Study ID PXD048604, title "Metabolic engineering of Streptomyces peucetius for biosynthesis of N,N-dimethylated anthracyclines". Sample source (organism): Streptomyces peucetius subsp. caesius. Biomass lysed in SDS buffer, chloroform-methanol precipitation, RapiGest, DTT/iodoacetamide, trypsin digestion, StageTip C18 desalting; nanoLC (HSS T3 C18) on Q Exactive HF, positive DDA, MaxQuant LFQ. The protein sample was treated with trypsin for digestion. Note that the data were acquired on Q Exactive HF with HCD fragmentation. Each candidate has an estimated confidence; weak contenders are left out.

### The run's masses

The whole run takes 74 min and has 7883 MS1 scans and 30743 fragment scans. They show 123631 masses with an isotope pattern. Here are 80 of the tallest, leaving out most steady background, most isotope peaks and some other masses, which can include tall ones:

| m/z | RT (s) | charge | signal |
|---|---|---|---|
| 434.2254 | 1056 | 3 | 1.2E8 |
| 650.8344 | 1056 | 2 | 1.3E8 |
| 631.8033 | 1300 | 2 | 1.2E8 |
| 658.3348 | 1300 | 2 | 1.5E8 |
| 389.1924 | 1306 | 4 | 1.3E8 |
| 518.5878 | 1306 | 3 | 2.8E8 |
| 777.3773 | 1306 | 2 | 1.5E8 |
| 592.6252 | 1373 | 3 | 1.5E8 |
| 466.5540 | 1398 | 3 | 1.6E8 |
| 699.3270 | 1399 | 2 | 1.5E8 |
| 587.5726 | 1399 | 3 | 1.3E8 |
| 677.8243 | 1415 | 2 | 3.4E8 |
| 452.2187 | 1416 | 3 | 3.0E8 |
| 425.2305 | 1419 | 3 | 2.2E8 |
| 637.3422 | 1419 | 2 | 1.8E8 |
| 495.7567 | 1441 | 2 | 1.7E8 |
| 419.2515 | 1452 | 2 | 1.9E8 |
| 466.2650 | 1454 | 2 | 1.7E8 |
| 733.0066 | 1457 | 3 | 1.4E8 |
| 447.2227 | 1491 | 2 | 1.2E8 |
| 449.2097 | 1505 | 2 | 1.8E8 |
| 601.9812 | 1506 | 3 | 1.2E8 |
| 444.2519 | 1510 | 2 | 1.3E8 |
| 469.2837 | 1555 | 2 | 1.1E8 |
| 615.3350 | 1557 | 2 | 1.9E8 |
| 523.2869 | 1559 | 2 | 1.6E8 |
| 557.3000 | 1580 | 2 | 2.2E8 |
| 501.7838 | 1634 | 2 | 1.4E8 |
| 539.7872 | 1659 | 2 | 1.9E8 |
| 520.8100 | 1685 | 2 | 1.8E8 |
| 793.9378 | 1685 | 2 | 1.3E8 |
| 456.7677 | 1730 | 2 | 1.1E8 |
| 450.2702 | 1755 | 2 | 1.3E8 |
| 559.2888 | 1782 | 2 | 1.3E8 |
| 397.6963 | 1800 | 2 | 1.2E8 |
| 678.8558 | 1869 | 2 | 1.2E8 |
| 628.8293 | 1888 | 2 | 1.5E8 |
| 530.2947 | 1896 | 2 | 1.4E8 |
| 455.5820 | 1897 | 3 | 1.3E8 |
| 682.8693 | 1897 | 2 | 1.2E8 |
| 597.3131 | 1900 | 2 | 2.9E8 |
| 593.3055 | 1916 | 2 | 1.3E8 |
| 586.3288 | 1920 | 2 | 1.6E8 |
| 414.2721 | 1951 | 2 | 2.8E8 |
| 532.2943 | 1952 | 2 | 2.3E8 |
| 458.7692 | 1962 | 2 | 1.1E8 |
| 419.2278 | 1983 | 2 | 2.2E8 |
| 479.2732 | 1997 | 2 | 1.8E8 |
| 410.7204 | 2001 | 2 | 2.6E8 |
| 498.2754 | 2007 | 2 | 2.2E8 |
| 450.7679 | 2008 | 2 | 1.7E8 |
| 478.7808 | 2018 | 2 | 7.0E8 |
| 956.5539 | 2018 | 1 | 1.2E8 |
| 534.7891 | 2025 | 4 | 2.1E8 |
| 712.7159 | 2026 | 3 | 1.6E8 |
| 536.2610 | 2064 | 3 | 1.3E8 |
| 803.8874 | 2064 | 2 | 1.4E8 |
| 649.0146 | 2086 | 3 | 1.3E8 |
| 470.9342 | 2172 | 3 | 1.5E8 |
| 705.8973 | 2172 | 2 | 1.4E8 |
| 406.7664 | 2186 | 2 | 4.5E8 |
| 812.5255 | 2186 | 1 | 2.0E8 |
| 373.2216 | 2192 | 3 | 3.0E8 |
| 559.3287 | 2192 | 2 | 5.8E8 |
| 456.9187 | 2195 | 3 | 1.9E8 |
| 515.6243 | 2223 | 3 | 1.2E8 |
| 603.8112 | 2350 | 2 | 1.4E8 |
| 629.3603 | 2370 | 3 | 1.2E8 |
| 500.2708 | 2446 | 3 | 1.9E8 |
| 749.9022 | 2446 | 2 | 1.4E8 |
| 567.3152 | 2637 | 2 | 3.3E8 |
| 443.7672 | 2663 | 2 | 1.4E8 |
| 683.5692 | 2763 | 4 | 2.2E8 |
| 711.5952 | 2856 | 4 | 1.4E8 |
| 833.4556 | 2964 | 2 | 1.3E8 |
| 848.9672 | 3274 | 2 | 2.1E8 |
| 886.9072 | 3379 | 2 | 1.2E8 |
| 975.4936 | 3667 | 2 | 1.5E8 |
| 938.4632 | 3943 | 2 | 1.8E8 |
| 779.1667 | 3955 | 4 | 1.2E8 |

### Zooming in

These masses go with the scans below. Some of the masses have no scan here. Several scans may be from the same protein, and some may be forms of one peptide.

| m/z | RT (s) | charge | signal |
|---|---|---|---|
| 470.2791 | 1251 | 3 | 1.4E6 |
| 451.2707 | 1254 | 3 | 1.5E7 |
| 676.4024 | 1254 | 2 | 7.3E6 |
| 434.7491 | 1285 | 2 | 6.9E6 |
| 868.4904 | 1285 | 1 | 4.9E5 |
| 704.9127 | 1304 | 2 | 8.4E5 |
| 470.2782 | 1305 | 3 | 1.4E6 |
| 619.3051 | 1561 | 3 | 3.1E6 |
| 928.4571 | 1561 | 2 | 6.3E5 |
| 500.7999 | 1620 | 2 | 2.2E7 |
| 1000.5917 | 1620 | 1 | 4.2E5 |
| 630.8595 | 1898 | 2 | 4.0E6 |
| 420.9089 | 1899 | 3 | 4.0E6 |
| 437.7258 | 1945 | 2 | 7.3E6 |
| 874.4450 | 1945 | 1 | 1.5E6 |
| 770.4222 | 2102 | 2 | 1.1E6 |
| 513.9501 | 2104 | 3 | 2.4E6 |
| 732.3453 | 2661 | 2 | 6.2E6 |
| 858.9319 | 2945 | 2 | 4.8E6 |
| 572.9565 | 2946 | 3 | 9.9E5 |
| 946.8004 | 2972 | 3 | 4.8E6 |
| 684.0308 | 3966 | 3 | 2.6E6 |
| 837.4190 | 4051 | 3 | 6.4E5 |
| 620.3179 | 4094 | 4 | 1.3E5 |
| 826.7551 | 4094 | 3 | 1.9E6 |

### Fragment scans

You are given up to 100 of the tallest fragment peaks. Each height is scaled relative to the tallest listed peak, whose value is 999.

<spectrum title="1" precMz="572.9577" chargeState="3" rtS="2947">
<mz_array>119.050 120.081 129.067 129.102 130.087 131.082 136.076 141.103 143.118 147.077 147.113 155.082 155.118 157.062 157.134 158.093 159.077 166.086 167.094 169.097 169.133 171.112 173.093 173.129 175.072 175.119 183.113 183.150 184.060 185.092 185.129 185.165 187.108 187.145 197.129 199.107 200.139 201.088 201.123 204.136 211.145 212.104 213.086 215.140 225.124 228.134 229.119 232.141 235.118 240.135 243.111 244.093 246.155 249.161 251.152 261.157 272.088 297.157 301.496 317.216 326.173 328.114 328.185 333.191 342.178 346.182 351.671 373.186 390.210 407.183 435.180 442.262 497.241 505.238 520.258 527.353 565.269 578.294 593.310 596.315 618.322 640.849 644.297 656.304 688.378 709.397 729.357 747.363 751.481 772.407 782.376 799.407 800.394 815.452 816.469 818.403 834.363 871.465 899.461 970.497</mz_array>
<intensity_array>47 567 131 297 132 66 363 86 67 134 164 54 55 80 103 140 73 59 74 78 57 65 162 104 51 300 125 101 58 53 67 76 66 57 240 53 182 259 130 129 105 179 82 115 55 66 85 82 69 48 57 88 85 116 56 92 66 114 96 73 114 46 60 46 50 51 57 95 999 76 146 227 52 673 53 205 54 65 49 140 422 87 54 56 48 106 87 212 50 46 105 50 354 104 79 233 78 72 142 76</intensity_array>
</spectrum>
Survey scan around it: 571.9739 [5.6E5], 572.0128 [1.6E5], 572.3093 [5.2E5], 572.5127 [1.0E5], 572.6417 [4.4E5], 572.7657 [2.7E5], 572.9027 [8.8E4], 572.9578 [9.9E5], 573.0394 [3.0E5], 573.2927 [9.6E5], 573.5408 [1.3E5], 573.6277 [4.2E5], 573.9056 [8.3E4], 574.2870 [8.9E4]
Leading candidate: VPNPTSFGVAELDGTGR
Confidence: firm
Protein: Glucose-1-phosphate thymidylyltransferase (OGH68_11775, A0ABY6I525)
Interpreted peaks:
390.210	y4
505.238	y5
120.081	immonium F
618.322	y6
800.394	b8
175.119	y1
201.088	int(AE)
197.129	b2
818.403	y8
747.363	y7
212.104	int(PN)
173.093	int(AE-CO)
899.461	b9
158.093	y1-NH3
201.123	int(LD-CO)
373.186	y4-NH3
729.357	y7-H2O
229.119	int(LD)
232.141	y2
970.497	b10
159.077	int(GT)
871.465	a9
143.118	int(VA-CO)
131.082	int(GT-CO)
228.134	int(GVA)
171.112	int(VA)
578.294	b6-H2O
169.133	a2
199.107	int(PT)
333.191	y3

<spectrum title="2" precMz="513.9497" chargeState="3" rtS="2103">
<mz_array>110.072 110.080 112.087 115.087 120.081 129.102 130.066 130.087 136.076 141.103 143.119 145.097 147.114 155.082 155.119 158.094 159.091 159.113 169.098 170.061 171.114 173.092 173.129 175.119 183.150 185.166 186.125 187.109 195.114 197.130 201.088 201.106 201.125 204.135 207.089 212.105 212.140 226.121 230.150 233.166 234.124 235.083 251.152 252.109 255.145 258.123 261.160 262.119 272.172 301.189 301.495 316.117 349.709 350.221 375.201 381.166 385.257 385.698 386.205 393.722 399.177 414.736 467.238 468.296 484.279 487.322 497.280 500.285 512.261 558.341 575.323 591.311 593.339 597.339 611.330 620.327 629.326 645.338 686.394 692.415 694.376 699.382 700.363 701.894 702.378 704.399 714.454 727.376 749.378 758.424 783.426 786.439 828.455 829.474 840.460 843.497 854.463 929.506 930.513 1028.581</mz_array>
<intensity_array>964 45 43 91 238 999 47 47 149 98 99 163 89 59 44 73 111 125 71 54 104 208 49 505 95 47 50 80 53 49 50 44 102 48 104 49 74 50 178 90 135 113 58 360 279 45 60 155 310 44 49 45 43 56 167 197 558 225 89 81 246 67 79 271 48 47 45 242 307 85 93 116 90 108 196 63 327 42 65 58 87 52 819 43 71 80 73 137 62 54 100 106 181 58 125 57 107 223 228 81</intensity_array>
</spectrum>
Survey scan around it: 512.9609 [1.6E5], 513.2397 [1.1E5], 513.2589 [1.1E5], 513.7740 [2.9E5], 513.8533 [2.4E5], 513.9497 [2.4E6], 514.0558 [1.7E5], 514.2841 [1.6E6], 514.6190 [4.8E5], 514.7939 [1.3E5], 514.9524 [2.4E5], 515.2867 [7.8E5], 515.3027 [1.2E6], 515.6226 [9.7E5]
Leading candidate: HNFLVTKAEDIPR
Confidence: firm
Interpreted peaks:
110.072	immonium H
700.363	y6
385.257	y3
175.119	y1
252.109	b2
629.326	y5
272.172	y2
512.261	b4
255.145	y2-NH3
399.177	b3
500.285	y4
120.081	immonium F
930.513	y8 isotope
929.506	y8
173.092	int(AE-CO)
381.166	b3-H2O
611.330	b5
828.455	y7
230.150	int(TK)
375.201	int(NFL)
262.119	int(NF)
234.124	int(NF-CO)
235.083	b2-NH3
201.125	int(VT)
233.166	int(FL-CO)
694.376	b6-H2O
1028.581	y9
212.140	int(TK-H2O)
158.094	y1-NH3
414.736	y7(2+)
261.160	int(FL)
201.088	int(AE)
173.129	int(VT-CO)
316.117	int(AED)
301.189	int(TKA)
112.087	immonium R-NH3
701.894	y12(2+)

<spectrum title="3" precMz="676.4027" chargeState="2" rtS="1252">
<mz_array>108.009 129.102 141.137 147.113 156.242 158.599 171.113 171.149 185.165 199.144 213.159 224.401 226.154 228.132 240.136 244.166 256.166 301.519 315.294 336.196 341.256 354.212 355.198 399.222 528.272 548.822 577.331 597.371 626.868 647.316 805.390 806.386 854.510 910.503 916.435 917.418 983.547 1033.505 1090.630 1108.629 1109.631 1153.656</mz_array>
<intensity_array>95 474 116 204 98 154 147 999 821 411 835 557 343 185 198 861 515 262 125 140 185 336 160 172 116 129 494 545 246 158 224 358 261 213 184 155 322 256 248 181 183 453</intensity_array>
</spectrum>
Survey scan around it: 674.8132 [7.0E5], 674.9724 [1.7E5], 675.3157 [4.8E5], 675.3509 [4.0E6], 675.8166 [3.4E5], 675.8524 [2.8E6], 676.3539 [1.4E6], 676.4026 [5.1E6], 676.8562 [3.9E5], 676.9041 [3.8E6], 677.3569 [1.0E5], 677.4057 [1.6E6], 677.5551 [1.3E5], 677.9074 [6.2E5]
Leading candidate: VVGLEEKPKQPK
Confidence: firm
Protein: Glucose-1-phosphate thymidylyltransferase (OGH68_11775, A0ABY6I525)
Interpreted peaks:
171.149	a2
244.166	y2
597.371	y5
256.166	b3
577.331	y10(2+)
129.102	y1-H2O
1153.656	y10
199.144	b2
226.154	y2-H2O
354.212	y3-H2O
983.547	y8
854.510	y7
1090.630	b10-H2O
626.868	y11(2+)
147.113	y1
1109.631	b10 isotope
1108.629	b10
399.222	int(VGLE)
355.198	y3-NH3
171.113	int(GL)
548.822	y9(2+)

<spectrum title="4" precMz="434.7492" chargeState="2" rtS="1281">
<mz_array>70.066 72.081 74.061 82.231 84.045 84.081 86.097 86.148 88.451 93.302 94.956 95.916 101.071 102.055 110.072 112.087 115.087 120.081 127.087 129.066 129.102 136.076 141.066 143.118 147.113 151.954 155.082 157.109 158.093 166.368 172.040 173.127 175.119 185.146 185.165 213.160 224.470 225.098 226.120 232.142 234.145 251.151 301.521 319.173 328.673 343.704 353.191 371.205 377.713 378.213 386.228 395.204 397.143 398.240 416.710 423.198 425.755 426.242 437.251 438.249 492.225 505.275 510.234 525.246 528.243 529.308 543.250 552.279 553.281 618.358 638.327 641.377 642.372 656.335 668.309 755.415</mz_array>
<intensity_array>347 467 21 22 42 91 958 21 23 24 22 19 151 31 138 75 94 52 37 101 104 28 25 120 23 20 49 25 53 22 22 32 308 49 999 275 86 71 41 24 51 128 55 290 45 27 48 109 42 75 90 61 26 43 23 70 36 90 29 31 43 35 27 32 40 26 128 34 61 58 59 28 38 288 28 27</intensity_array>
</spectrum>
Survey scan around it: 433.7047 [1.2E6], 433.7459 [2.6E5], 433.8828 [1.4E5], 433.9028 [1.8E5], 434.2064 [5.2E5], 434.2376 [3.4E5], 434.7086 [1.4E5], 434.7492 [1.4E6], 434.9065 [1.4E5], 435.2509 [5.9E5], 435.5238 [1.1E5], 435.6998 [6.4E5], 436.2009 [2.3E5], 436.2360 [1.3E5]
Leading candidate: LVLGDHSK
Confidence: firm
Protein: Glucose-1-phosphate thymidylyltransferase (OGH68_11775, A0ABY6I525)
Interpreted peaks:
185.165	a2
86.097	immonium L/I
72.081	immonium V
656.335	y6
213.160	b2
110.072	immonium H
543.250	y5
371.205	y3
129.102	y1-H2O
84.081	immonium K-NH3
426.242	precursor-NH3(2+)
378.213	y7(2+)
225.098	int(HS)
423.198	int(LGDH)
638.327	y6-H2O
234.145	y2
353.191	y3-H2O
328.673	y6(2+)
525.246	y5-H2O
755.415	y7
147.113	y1

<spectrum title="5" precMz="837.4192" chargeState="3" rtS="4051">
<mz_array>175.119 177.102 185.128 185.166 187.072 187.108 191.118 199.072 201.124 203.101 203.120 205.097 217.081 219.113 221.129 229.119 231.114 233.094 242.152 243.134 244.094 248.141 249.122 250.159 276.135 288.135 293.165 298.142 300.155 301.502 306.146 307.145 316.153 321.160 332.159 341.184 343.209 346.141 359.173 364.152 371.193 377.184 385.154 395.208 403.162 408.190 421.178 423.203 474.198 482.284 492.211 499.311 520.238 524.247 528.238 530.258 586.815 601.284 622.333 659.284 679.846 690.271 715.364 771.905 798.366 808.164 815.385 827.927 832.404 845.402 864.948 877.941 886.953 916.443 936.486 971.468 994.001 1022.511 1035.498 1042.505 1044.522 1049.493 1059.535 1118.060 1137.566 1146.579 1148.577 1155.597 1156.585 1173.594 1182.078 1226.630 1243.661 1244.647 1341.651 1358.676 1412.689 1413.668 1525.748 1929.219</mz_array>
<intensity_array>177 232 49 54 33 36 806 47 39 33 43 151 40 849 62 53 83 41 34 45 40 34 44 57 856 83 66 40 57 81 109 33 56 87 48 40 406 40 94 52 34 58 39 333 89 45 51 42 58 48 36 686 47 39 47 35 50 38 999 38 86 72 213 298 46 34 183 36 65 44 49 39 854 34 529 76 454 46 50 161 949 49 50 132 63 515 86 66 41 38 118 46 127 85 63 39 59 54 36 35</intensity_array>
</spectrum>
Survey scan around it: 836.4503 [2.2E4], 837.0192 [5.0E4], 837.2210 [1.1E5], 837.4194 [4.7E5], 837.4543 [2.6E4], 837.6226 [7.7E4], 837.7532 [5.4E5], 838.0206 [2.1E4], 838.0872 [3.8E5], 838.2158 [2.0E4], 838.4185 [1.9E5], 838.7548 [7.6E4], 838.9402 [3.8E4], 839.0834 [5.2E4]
Leading candidate: FAGFTDVTELADAIAGVW(+31.99)DRPAR
Confidence: good
Interpreted peaks:
622.333	y11(2+)
1044.522	y19(2+)
276.135	b3
886.953	y16(2+)
219.113	b2
191.118	a2
499.311	y4
936.486	y17(2+)
1146.579	y21(2+)
994.001	y18(2+)
343.209	y3
395.208	a4
771.905	y14(2+)
177.102	int(GF-CO)
715.364	y13(2+)
815.385	y6-NH3
175.119	y1
1042.505	y9-NH3
205.097	int(GF)
1118.060	y20(2+)
1243.661	y11
1182.078	y22(2+)
306.146	int(GFT)
679.846	y12(2+)
231.114	int(FT-H2O)
288.135	int(GFT-H2O)
971.468	y8-NH3
1155.597	y10-NH3
832.404	y6
1137.566	y21-H2O(2+)
1341.651	y12-NH3
221.129	int(FT-CO)
1412.689	y13-NH3
377.184	int(AGFT)
250.159	y4(2+)
300.155	int(LAD)
316.153	int(TDV)
364.152	int(FTD)
1059.535	y9
586.815	y10(2+)
185.128	int(LA)
482.284	y4-NH3
199.072	int(TD-H2O)
1226.630	y11-NH3
243.134	int(EL)
408.190	y6-NH3(2+)
249.122	int(FT)
423.203	b4
298.142	int(TDV-H2O)
217.081	int(TD)
346.141	int(FTD-H2O)
201.124	int(VT)
1358.676	y12
524.247	b5
877.941	y16-H2O(2+)
248.141	a3
242.152	int(IAG)
371.193	int(LADA)
187.072	int(AD)

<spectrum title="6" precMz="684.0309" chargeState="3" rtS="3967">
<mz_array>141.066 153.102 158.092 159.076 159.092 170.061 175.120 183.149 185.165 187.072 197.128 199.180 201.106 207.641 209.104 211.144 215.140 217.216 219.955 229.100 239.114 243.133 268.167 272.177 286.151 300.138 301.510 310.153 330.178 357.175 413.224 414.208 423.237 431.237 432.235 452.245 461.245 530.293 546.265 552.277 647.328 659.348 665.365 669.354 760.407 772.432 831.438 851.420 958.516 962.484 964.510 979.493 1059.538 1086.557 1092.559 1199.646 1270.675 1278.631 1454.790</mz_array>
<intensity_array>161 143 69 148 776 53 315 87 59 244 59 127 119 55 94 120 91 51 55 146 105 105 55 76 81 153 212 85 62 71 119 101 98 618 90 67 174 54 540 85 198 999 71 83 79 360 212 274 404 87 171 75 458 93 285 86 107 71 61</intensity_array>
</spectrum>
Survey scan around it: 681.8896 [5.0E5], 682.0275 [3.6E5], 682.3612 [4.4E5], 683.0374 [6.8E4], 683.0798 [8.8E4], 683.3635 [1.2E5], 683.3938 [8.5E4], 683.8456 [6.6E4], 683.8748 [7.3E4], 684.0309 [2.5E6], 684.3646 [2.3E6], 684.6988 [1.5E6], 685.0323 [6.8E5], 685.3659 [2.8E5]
Leading candidate: GELEITHAIQWLIDQQR
Confidence: firm
Protein: Glucose-1-phosphate thymidylyltransferase (OGH68_11775, A0ABY6I525)
Interpreted peaks:
659.348	y5
159.092	immonium W
431.237	y3
546.265	y4
958.516	y7
772.432	y6
175.120	y1
1092.559	b10
851.420	b8
187.072	b2
964.510	b9
159.076	a2
413.224	y3-H2O
1270.675	y10
239.114	int(TH)
243.133	int(EL)
414.208	y3-NH3
423.237	int(ITHA)
209.104	int(HA)
1086.557	y8
215.140	int(IT)
1199.646	y9
310.153	int(THA)
286.151	y2-NH3
1278.631	b11
357.175	int(IDQ)
158.092	y1-NH3
330.178	y5(2+)
197.128	int(IT-H2O)

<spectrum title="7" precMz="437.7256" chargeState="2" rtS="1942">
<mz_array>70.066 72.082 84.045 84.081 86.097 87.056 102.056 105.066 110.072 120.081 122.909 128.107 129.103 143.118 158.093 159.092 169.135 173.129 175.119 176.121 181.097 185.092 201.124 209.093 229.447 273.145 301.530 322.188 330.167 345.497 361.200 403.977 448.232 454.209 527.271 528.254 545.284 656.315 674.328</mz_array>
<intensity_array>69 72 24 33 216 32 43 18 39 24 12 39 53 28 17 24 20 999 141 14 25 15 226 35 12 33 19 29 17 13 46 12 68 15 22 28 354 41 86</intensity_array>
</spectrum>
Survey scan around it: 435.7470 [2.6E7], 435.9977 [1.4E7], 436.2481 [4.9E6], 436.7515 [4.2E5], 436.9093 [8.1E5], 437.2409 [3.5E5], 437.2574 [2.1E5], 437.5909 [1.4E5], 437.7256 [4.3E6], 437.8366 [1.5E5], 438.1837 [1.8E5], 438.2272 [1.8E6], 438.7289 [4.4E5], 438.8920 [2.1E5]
Leading candidate: SIEPSWR
Confidence: firm
Protein: Glucose-1-phosphate thymidylyltransferase (OGH68_11775, A0ABY6I525)
Interpreted peaks:
173.129	a2
545.284	y4
201.124	b2
86.097	immonium L/I
175.119	y1
674.328	y5
70.066	immonium P
448.232	y3
361.200	y2
102.056	immonium E
656.315	y5-H2O
273.145	y4(2+)
528.254	y4-NH3
159.092	immonium W
84.045	immonium E-H2O
527.271	y4-H2O
158.093	y1-NH3
330.167	b3
185.092	int(PS)
176.121	y1 isotope

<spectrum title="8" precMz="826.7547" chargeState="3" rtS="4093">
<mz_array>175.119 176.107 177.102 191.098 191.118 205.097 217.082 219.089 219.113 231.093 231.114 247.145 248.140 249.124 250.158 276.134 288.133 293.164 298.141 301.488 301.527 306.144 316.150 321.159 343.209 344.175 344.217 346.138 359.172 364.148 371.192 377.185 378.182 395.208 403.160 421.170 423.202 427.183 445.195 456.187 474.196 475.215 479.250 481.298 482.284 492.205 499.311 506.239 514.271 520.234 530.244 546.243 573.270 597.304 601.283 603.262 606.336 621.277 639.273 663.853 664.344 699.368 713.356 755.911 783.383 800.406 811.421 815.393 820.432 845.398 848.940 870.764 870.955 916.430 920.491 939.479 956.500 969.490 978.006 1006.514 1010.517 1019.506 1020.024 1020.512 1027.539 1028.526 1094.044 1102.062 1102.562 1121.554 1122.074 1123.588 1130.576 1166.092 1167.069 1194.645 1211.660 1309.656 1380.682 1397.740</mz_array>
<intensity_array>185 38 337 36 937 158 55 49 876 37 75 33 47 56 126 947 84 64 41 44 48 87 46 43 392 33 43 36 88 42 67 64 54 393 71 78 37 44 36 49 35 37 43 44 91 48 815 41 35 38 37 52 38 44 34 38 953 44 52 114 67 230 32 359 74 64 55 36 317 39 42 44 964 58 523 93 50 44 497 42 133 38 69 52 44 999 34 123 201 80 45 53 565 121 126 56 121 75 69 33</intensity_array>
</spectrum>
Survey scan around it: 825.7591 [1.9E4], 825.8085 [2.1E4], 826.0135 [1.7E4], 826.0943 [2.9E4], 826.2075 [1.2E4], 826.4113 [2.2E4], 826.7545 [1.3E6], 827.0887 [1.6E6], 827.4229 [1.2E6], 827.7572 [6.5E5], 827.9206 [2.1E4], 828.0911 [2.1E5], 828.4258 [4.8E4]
Relative to scan 5, this peptide measures about 31.99 Da lighter. The peaks in common include scan 5's b2, b3, b4, y1, y3, y4 and y4(2+). Moved by the same mass, divided by the ion's charge: scan 5's y9 to 1027.539, y11 to 1211.660, y11(2+) to 606.336, y12(2+) to 663.853, y13(2+) to 699.368.
Leading candidate: FAGFTDVTELADAIAGVWDRPAR
Confidence: firm
Interpreted peaks:
1028.526	y19(2+)
870.955	y16(2+)
606.336	y11(2+)
276.134	b3
191.118	a2
219.113	b2
499.311	y4
1130.576	y21(2+)
920.491	y17(2+)
978.006	y18(2+)
395.208	a4
343.209	y3
755.911	y14(2+)
177.102	int(GF-CO)
820.432	y15(2+)
699.368	y13(2+)
1102.562	y20(2+) isotope
175.119	y1
205.097	int(GF)
1010.517	y9-NH3
250.158	y4(2+)
1102.062	y20(2+)
1166.092	y22(2+)
1211.660	y11
663.853	y12(2+)
939.479	y8-NH3
482.284	y4-NH3
306.144	int(GFT)
288.133	int(GFT-H2O)
421.170	int(GFTD)
1309.656	y12-NH3
231.114	int(FT-H2O)
783.383	y6-NH3
371.192	int(LADA)
377.185	int(AGFT)
249.124	int(FT)
1194.645	y11-NH3
811.421	y15-H2O(2+)
217.082	int(TD)
639.273	b6
956.500	y8
248.140	a3
316.150	int(TDV)
969.490	y18-NH3(2+)
481.298	y4-H2O
1027.539	y9
364.148	int(FTD)
506.239	b5-H2O
298.141	int(TDV-H2O)
423.202	b4
346.138	int(FTD-H2O)
445.195	int(DVTE)
514.271	y9(2+)
1397.740	y13

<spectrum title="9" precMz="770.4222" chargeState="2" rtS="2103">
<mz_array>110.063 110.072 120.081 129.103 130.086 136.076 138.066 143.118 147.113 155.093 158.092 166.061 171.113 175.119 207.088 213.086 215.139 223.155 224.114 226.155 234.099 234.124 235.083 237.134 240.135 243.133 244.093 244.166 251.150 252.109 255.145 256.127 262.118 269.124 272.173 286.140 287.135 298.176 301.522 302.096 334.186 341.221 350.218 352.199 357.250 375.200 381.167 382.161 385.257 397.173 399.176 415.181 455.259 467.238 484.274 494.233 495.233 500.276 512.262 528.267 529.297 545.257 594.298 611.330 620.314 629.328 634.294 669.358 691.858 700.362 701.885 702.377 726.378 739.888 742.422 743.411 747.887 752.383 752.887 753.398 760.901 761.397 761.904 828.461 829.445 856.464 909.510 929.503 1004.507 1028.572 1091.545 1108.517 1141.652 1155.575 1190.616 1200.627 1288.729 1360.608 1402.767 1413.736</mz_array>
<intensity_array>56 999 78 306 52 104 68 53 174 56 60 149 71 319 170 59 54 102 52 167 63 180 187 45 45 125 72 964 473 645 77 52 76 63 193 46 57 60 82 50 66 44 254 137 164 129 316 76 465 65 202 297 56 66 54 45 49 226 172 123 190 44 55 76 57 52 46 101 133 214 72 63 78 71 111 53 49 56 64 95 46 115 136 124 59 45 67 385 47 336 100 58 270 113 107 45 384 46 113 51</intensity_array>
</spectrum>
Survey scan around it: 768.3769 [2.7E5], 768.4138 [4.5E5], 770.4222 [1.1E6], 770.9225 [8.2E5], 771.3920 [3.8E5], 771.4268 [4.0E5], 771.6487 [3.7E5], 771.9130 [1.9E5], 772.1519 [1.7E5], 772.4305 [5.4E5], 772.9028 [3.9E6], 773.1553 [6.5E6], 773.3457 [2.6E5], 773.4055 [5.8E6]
The same neutral mass as scan 2, in a different charge state and at about the same time. Shared peaks include scan 2's y3, y4, y5, y6, y7, y8, y9 and y12(2+).
Leading candidate: HNFLVTKAEDIPR
Confidence: firm
Interpreted peaks:
110.072	immonium H
252.109	b2
385.257	y3
929.503	y8
1288.729	y11
1028.572	y9
175.119	y1
381.167	b3-H2O
1141.652	y10
500.276	y4
700.362	y6
399.176	b3
272.173	y2
235.083	b2-NH3
234.124	int(NF-CO)
512.262	b4
761.904	precursor-NH3(2+)
375.200	int(NFL)
828.461	y7
1402.767	y12
1155.575	b10
120.081	immonium F
255.145	y2-NH3
611.330	b5
262.118	int(NF)
701.885	y12(2+)
234.099	b2-H2O
158.092	y1-NH3
594.298	b5-NH3
224.114	a2
629.328	y5
495.233	b4-NH3

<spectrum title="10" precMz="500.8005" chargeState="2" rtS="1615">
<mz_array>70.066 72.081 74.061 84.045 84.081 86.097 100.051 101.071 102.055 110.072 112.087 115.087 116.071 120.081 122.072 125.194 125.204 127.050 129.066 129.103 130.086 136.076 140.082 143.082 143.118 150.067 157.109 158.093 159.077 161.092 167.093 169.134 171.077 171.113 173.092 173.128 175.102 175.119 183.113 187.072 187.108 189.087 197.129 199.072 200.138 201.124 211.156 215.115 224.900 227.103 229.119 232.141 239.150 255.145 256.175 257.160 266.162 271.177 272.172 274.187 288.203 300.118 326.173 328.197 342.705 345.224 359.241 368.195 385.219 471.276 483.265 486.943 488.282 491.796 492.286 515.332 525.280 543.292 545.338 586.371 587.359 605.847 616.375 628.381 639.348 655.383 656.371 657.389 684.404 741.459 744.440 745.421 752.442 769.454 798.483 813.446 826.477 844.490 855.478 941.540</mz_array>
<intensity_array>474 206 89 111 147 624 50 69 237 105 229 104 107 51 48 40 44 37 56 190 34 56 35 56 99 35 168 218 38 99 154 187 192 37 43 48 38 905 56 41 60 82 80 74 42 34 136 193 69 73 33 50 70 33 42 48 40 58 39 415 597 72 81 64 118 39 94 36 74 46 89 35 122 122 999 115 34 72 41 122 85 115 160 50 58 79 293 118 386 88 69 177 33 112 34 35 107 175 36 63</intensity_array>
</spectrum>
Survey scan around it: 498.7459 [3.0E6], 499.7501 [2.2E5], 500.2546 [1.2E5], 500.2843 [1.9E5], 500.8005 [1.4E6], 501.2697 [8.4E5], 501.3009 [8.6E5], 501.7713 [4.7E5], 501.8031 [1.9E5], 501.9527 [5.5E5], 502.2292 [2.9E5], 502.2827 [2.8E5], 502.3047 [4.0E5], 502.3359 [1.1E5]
Leading candidate: RVEASLIGR
Confidence: firm
Protein: Glucose-1-phosphate thymidylyltransferase (OGH68_11775, A0ABY6I525)
Interpreted peaks:
492.286	precursor-NH3(2+)
175.119	y1
86.097	immonium L/I
656.371	b6
102.055	immonium E
112.087	immonium R-NH3
158.093	y1-NH3
72.081	immonium V
215.115	y2-NH3
745.421	y7
844.490	y8
157.109	y1-H2O
616.375	y6
491.796	precursor-H2O(2+)
769.454	b7
84.045	immonium E-H2O
826.477	b8
741.459	a7
385.219	b3
543.292	b5
239.150	b2-NH3
328.197	y3-NH3
639.348	b6-NH3
628.381	a6
232.141	y2
256.175	b2
545.338	y5
345.224	y3
368.195	b3-NH3
525.280	b5-H2O
798.483	a8
752.442	b7-NH3

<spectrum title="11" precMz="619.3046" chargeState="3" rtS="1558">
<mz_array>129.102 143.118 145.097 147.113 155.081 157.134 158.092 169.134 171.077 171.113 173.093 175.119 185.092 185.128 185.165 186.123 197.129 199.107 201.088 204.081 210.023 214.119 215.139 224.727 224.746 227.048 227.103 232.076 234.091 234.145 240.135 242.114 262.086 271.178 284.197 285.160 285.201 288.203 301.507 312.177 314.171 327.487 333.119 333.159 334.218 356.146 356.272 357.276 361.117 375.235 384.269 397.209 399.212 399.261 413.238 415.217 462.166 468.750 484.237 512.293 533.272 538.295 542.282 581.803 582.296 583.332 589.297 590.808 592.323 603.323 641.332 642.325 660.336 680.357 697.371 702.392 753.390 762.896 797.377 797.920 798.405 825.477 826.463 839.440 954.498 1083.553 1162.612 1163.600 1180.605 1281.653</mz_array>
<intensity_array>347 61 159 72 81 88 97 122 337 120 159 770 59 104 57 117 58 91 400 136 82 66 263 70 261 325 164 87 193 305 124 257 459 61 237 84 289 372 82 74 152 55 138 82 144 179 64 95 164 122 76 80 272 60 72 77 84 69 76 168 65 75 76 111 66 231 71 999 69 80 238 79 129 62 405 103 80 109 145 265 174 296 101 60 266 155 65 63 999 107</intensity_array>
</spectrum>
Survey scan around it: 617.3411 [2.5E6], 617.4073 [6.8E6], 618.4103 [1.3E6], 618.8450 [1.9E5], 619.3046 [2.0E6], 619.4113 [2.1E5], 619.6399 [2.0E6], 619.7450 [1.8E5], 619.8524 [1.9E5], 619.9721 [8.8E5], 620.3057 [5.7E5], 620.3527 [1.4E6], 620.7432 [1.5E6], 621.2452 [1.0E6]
Leading candidate: TC(+57.02)AELTPQ(+0.98)EKNAISHR
Confidence: firm
Interpreted peaks:
590.808	y10(2+)
1180.605	y10
175.119	y1
262.086	b2
697.371	y6
201.088	int(AE)
825.477	y7
399.212	y3
797.920	y14(2+)
215.139	int(LT)
641.332	y11(2+)
583.332	y5
234.091	a2
356.146	int(PQ(+0.98)E)
512.293	y4
227.103	int(PQ(+0.98))
361.117	int(C(+57.02)AE)
173.093	int(AE-CO)
1083.553	y9
314.171	int(AEL)
333.119	b3
204.081	int(C(+57.02)A-CO)
171.113	int(TP-CO)
581.803	y10-H2O(2+)
1281.653	y11
185.128	int(AI)
158.092	y1-NH3
199.107	int(TP)
157.134	int(AI-CO)
232.076	int(C(+57.02)A)
462.166	b4
753.390	y13-H2O(2+)
415.217	int(AELT)
484.237	int(PQ(+0.98)EK)
542.282	y9(2+)
312.177	y2
413.238	y7(2+)
468.750	y8-H2O(2+)
582.296	y10-NH3(2+)
533.272	y9-H2O(2+)
1162.612	y10-H2O
680.357	y6-NH3
197.129	int(LT-H2O)

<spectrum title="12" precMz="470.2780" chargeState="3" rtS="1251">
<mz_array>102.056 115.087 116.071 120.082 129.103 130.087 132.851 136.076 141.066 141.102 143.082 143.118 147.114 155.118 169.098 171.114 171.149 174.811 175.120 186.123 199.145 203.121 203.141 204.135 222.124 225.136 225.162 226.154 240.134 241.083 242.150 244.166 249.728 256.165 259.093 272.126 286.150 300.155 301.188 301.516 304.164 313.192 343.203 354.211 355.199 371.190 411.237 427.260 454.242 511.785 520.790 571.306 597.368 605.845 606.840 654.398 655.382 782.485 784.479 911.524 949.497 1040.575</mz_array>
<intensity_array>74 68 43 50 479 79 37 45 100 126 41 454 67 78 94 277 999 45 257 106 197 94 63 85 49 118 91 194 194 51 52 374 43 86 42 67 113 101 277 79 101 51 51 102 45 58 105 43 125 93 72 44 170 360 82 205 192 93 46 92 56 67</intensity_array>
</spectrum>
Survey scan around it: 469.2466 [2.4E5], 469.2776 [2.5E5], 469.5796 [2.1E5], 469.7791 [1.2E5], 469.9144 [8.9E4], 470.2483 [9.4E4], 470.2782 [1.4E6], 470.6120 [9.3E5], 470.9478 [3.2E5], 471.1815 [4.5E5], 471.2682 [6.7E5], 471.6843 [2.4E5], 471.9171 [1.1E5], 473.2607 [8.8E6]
Leading candidate: VVGLEEKPK(+57.02)QPK
Confidence: tentative
Competing matches: VVGLEEK(+57.02)PKQPK, speculative
Same sequence; the site is what is uncertain.
Protein: Glucose-1-phosphate thymidylyltransferase (OGH68_11775, A0ABY6I525), if the peptide is right
Interpreted peaks, assuming the first:
171.149	a2
129.103	y1-H2O
244.166	y2
605.845	y10(2+)
654.398	y5
199.145	b2
226.154	y2-H2O
655.382	y11(2+)
411.237	int(PK(+57.02)Q)
354.211	y3-H2O
300.155	int(GLE)
782.485	y6
511.785	y8-H2O(2+)
911.524	y7
256.165	b3
130.087	y1-NH3
102.056	immonium E
520.790	y8(2+)
147.114	y1
1040.575	y8
355.199	y3-NH3

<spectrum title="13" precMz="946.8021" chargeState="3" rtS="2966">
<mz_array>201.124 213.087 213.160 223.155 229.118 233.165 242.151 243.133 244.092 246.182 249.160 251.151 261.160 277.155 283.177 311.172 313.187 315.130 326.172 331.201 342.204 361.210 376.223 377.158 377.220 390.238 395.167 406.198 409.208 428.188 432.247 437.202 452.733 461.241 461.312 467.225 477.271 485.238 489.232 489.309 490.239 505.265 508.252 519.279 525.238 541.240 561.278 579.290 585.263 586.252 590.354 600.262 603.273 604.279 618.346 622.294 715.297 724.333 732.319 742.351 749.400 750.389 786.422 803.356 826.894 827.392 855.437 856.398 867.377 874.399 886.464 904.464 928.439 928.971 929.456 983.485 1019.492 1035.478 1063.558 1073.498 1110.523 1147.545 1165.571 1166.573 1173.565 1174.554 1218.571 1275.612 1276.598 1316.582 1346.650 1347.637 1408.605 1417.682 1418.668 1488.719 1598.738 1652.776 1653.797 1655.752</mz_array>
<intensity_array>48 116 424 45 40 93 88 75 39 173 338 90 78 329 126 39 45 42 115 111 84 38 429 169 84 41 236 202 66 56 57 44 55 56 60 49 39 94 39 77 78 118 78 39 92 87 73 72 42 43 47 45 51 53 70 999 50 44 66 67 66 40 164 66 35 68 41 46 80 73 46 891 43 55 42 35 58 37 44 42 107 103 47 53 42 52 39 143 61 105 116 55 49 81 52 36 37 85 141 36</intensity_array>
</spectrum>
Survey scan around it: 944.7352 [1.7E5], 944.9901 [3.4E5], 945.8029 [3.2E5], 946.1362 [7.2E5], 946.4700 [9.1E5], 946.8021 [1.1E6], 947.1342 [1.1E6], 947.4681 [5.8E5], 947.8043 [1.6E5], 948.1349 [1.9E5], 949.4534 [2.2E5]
Leading candidate: VIYLEPDIYNEAAAGAGADPGKPPGGSAH at M+1
Confidence: firm
Interpreted peaks:
622.294	y7
904.464	y10
376.223	b3
213.160	b2
406.198	int(YLE)
1275.612	y15
283.177	int(PGK)
1346.650	y16
326.172	int(PDI)
1110.523	y24(2+)
1147.545	y13
525.238	y6
1417.682	y17
489.309	b4
618.346	b5
732.319	int(PDIYNE)
461.312	a4
1019.492	y11
428.188	y5
452.733	y10(2+)
604.279	y7-H2O
603.273	int(PDIYN)
467.225	int(PPGGSA)
590.354	a5
886.464	y10-H2O
315.130	int(NEA)
1073.498	y12-NH3
390.238	int(IYL)
750.389	y8
244.092	int(GAD)
1218.571	y14
489.232	int(PDIY)
519.279	int(IYLE)
1488.719	y18

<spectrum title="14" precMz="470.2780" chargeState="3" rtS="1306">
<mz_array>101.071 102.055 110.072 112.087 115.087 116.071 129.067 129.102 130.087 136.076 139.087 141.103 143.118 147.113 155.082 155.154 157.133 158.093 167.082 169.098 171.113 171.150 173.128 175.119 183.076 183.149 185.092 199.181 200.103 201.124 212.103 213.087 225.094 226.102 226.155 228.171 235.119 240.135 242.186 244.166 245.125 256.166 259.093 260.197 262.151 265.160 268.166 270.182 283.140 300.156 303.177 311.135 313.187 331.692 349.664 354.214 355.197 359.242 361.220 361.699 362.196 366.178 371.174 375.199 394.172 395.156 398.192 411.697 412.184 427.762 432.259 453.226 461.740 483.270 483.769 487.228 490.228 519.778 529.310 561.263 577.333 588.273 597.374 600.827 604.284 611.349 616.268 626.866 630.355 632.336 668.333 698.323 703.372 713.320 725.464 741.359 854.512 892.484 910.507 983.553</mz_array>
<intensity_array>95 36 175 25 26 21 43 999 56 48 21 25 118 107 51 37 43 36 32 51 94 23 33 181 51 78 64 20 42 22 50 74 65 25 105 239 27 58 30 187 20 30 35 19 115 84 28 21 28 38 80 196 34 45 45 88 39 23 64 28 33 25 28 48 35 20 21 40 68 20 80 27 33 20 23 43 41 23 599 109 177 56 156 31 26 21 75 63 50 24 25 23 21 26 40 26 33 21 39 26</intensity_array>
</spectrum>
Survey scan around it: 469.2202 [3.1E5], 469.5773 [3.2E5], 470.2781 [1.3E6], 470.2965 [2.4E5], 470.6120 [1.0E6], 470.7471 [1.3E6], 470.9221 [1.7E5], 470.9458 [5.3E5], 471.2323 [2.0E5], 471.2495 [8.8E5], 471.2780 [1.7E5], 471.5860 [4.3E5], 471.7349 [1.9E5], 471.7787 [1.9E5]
Against scan 3, this peptide measures about 57.02 Da heavier. Shared peaks include that scan's y1, y2, y5, y7, y8, y10(2+) and y11(2+). Moved by the same mass: that scan's b2 to 256.166, b3 to 313.187.
Leading candidate: (+57.02)-VVGLEEKPKQPK
Confidence: good
Protein: Glucose-1-phosphate thymidylyltransferase (OGH68_11775, A0ABY6I525)
Interpreted peaks:
129.102	a1
228.171	a2
244.166	y2
577.333	y10(2+)
597.374	y5
147.113	y1
226.155	y2-H2O
101.071	immonium Q
354.214	y3-H2O
626.866	y11(2+)
130.087	y1-NH3
725.464	y6
355.197	y3-NH3
300.156	int(GLE)
102.055	immonium E
313.187	b3
854.512	y7
256.166	b2
983.553	y8
483.769	y8-NH3(2+)
892.484	b8-NH3
270.182	int(VGL)
427.762	y7(2+)
483.270	y8-H2O(2+)

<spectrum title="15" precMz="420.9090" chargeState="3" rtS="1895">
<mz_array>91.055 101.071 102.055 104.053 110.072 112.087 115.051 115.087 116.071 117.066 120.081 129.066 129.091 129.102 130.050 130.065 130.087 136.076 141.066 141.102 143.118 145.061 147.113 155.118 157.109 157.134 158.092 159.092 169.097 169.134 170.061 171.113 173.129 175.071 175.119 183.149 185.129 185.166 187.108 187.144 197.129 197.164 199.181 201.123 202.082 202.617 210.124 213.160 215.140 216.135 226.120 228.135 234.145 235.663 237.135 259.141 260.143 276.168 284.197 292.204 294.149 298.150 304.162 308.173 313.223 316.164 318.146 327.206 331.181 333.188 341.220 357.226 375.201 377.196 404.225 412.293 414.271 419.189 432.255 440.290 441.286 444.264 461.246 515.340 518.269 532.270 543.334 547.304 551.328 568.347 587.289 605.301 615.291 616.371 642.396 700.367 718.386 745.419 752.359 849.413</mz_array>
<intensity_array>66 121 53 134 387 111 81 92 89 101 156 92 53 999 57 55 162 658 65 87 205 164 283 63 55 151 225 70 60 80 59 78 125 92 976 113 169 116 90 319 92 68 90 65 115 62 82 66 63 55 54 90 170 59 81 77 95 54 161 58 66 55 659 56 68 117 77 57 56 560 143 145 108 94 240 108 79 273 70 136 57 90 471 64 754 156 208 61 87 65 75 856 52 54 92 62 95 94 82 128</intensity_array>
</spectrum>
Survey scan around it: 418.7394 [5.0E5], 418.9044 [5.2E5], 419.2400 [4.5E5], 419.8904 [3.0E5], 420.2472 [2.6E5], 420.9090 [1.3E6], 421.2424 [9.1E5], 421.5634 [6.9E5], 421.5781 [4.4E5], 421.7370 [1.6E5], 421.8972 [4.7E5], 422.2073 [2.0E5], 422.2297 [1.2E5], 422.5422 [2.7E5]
Leading candidate: MKALVLSGGAGTR
Confidence: firm
Protein: Glucose-1-phosphate thymidylyltransferase (OGH68_11775, A0ABY6I525)
Interpreted peaks:
175.119	y1
605.301	y7
518.269	y6
333.188	y3
461.246	y5
404.225	y4
158.092	y1-NH3
543.334	b5
284.197	int(ALV)
104.053	immonium M
316.164	y3-NH3
202.082	int(SGG)
112.087	immonium R-NH3
412.293	int(KALV)
718.386	y8
260.143	b2
444.264	b4
259.141	y2-NH3
587.289	y7-H2O
313.223	int(KAL)
294.149	y7-H2O(2+)
515.340	a5
202.617	y4(2+)
331.181	b3
157.109	y1-H2O
276.168	y2

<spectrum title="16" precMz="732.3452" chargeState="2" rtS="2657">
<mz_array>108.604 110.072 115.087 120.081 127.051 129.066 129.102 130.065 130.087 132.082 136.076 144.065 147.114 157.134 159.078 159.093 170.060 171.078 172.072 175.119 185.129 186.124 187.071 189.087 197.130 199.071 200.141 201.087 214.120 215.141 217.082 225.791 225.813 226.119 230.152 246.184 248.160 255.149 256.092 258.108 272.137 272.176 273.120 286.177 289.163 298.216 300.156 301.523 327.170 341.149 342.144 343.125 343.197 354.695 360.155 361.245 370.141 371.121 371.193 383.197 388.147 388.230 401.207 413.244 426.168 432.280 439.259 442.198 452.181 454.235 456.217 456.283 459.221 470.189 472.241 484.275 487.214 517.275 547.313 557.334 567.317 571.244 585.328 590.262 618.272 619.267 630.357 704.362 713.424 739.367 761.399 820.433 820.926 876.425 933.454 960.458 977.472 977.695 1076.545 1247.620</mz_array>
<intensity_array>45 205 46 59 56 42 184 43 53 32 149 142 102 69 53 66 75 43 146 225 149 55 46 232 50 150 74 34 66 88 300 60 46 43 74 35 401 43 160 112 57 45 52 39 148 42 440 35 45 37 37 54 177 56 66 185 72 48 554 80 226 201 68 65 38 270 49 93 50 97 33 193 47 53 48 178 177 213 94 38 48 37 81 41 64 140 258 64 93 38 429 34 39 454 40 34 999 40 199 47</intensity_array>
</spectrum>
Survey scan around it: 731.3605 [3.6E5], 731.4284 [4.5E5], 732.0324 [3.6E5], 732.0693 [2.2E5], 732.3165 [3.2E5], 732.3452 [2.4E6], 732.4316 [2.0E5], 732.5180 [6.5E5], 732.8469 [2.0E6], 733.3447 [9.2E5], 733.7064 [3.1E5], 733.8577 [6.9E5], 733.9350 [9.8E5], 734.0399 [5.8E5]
Leading candidate: DTGNVTDMLEVNR
Confidence: firm
Protein: Glucose-1-phosphate thymidylyltransferase (OGH68_11775, A0ABY6I525)
Interpreted peaks:
977.472	y8
876.425	y7
761.399	y6
217.082	b2
630.357	y5
189.087	a2
388.147	b4
175.119	y1
517.275	y4
388.230	y3
1076.545	y9
487.214	b5
256.092	b3-H2O
199.071	b2-H2O
289.163	y2
172.072	int(GN)
370.141	b4-H2O
214.120	int(NV)
272.137	y2-NH3
186.124	int(NV-CO)
470.189	b5-NH3
159.078	int(TG)
273.120	int(TGN)
371.121	b4-NH3
459.221	a5
1247.620	y11
571.244	b6-NH3
960.458	y8-NH3

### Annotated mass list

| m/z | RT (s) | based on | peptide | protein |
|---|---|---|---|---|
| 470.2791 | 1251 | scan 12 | VVGLEEKPK(+57.02)QPK (only a guess) | Glucose-1-phosphate thymidylyltransferase (A0ABY6I525), if the peptide is right |
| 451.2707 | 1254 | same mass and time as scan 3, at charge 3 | VVGLEEKPKQPK | Glucose-1-phosphate thymidylyltransferase (A0ABY6I525) |
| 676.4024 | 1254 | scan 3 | VVGLEEKPKQPK | Glucose-1-phosphate thymidylyltransferase (A0ABY6I525) |
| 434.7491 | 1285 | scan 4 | LVLGDHSK | Glucose-1-phosphate thymidylyltransferase (A0ABY6I525) |
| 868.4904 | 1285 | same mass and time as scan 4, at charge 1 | LVLGDHSK | Glucose-1-phosphate thymidylyltransferase (A0ABY6I525) |
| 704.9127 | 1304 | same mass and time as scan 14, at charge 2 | (+57.02)-VVGLEEKPKQPK | Glucose-1-phosphate thymidylyltransferase (A0ABY6I525) |
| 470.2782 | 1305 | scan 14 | (+57.02)-VVGLEEKPKQPK | Glucose-1-phosphate thymidylyltransferase (A0ABY6I525) |
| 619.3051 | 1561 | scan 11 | TC(+57.02)AELTPQ(+0.98)EKNAISHR | - |
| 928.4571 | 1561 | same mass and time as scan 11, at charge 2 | TC(+57.02)AELTPQ(+0.98)EKNAISHR | - |
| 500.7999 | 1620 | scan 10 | RVEASLIGR | Glucose-1-phosphate thymidylyltransferase (A0ABY6I525) |
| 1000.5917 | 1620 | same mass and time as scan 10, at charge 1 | RVEASLIGR | Glucose-1-phosphate thymidylyltransferase (A0ABY6I525) |
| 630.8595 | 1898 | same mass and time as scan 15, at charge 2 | MKALVLSGGAGTR | Glucose-1-phosphate thymidylyltransferase (A0ABY6I525) |
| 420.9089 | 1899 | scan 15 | MKALVLSGGAGTR | Glucose-1-phosphate thymidylyltransferase (A0ABY6I525) |
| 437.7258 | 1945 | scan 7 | SIEPSWR | Glucose-1-phosphate thymidylyltransferase (A0ABY6I525) |
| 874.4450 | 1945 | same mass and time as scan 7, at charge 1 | SIEPSWR | Glucose-1-phosphate thymidylyltransferase (A0ABY6I525) |
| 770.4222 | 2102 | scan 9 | HNFLVTKAEDIPR | - |
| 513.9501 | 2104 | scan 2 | HNFLVTKAEDIPR | - |
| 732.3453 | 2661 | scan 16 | DTGNVTDMLEVNR | Glucose-1-phosphate thymidylyltransferase (A0ABY6I525) |
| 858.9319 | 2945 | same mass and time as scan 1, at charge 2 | VPNPTSFGVAELDGTGR | Glucose-1-phosphate thymidylyltransferase (A0ABY6I525) |
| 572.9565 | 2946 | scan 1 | VPNPTSFGVAELDGTGR | Glucose-1-phosphate thymidylyltransferase (A0ABY6I525) |
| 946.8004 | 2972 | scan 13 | VIYLEPDIYNEAAAGAGADPGKPPGGSAH at M+1 | - |
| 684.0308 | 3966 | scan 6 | GELEITHAIQWLIDQQR | Glucose-1-phosphate thymidylyltransferase (A0ABY6I525) |
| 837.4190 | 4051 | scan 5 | FAGFTDVTELADAIAGVW(+31.99)DRPAR | - |
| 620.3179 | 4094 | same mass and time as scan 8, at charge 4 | FAGFTDVTELADAIAGVWDRPAR | - |
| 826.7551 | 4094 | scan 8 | FAGFTDVTELADAIAGVWDRPAR | - |

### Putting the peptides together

- Scans 1, 3, 4, 6, 7, 10, 14, 15 and 16: 8 peptides of Glucose-1-phosphate thymidylyltransferase (OGH68_11775, A0ABY6I525). These scans cover residues 1-13, 135-163, 184-207, 220-232, 319-327 and 343-350 of its 355 residues. Scan 12 may belong here too.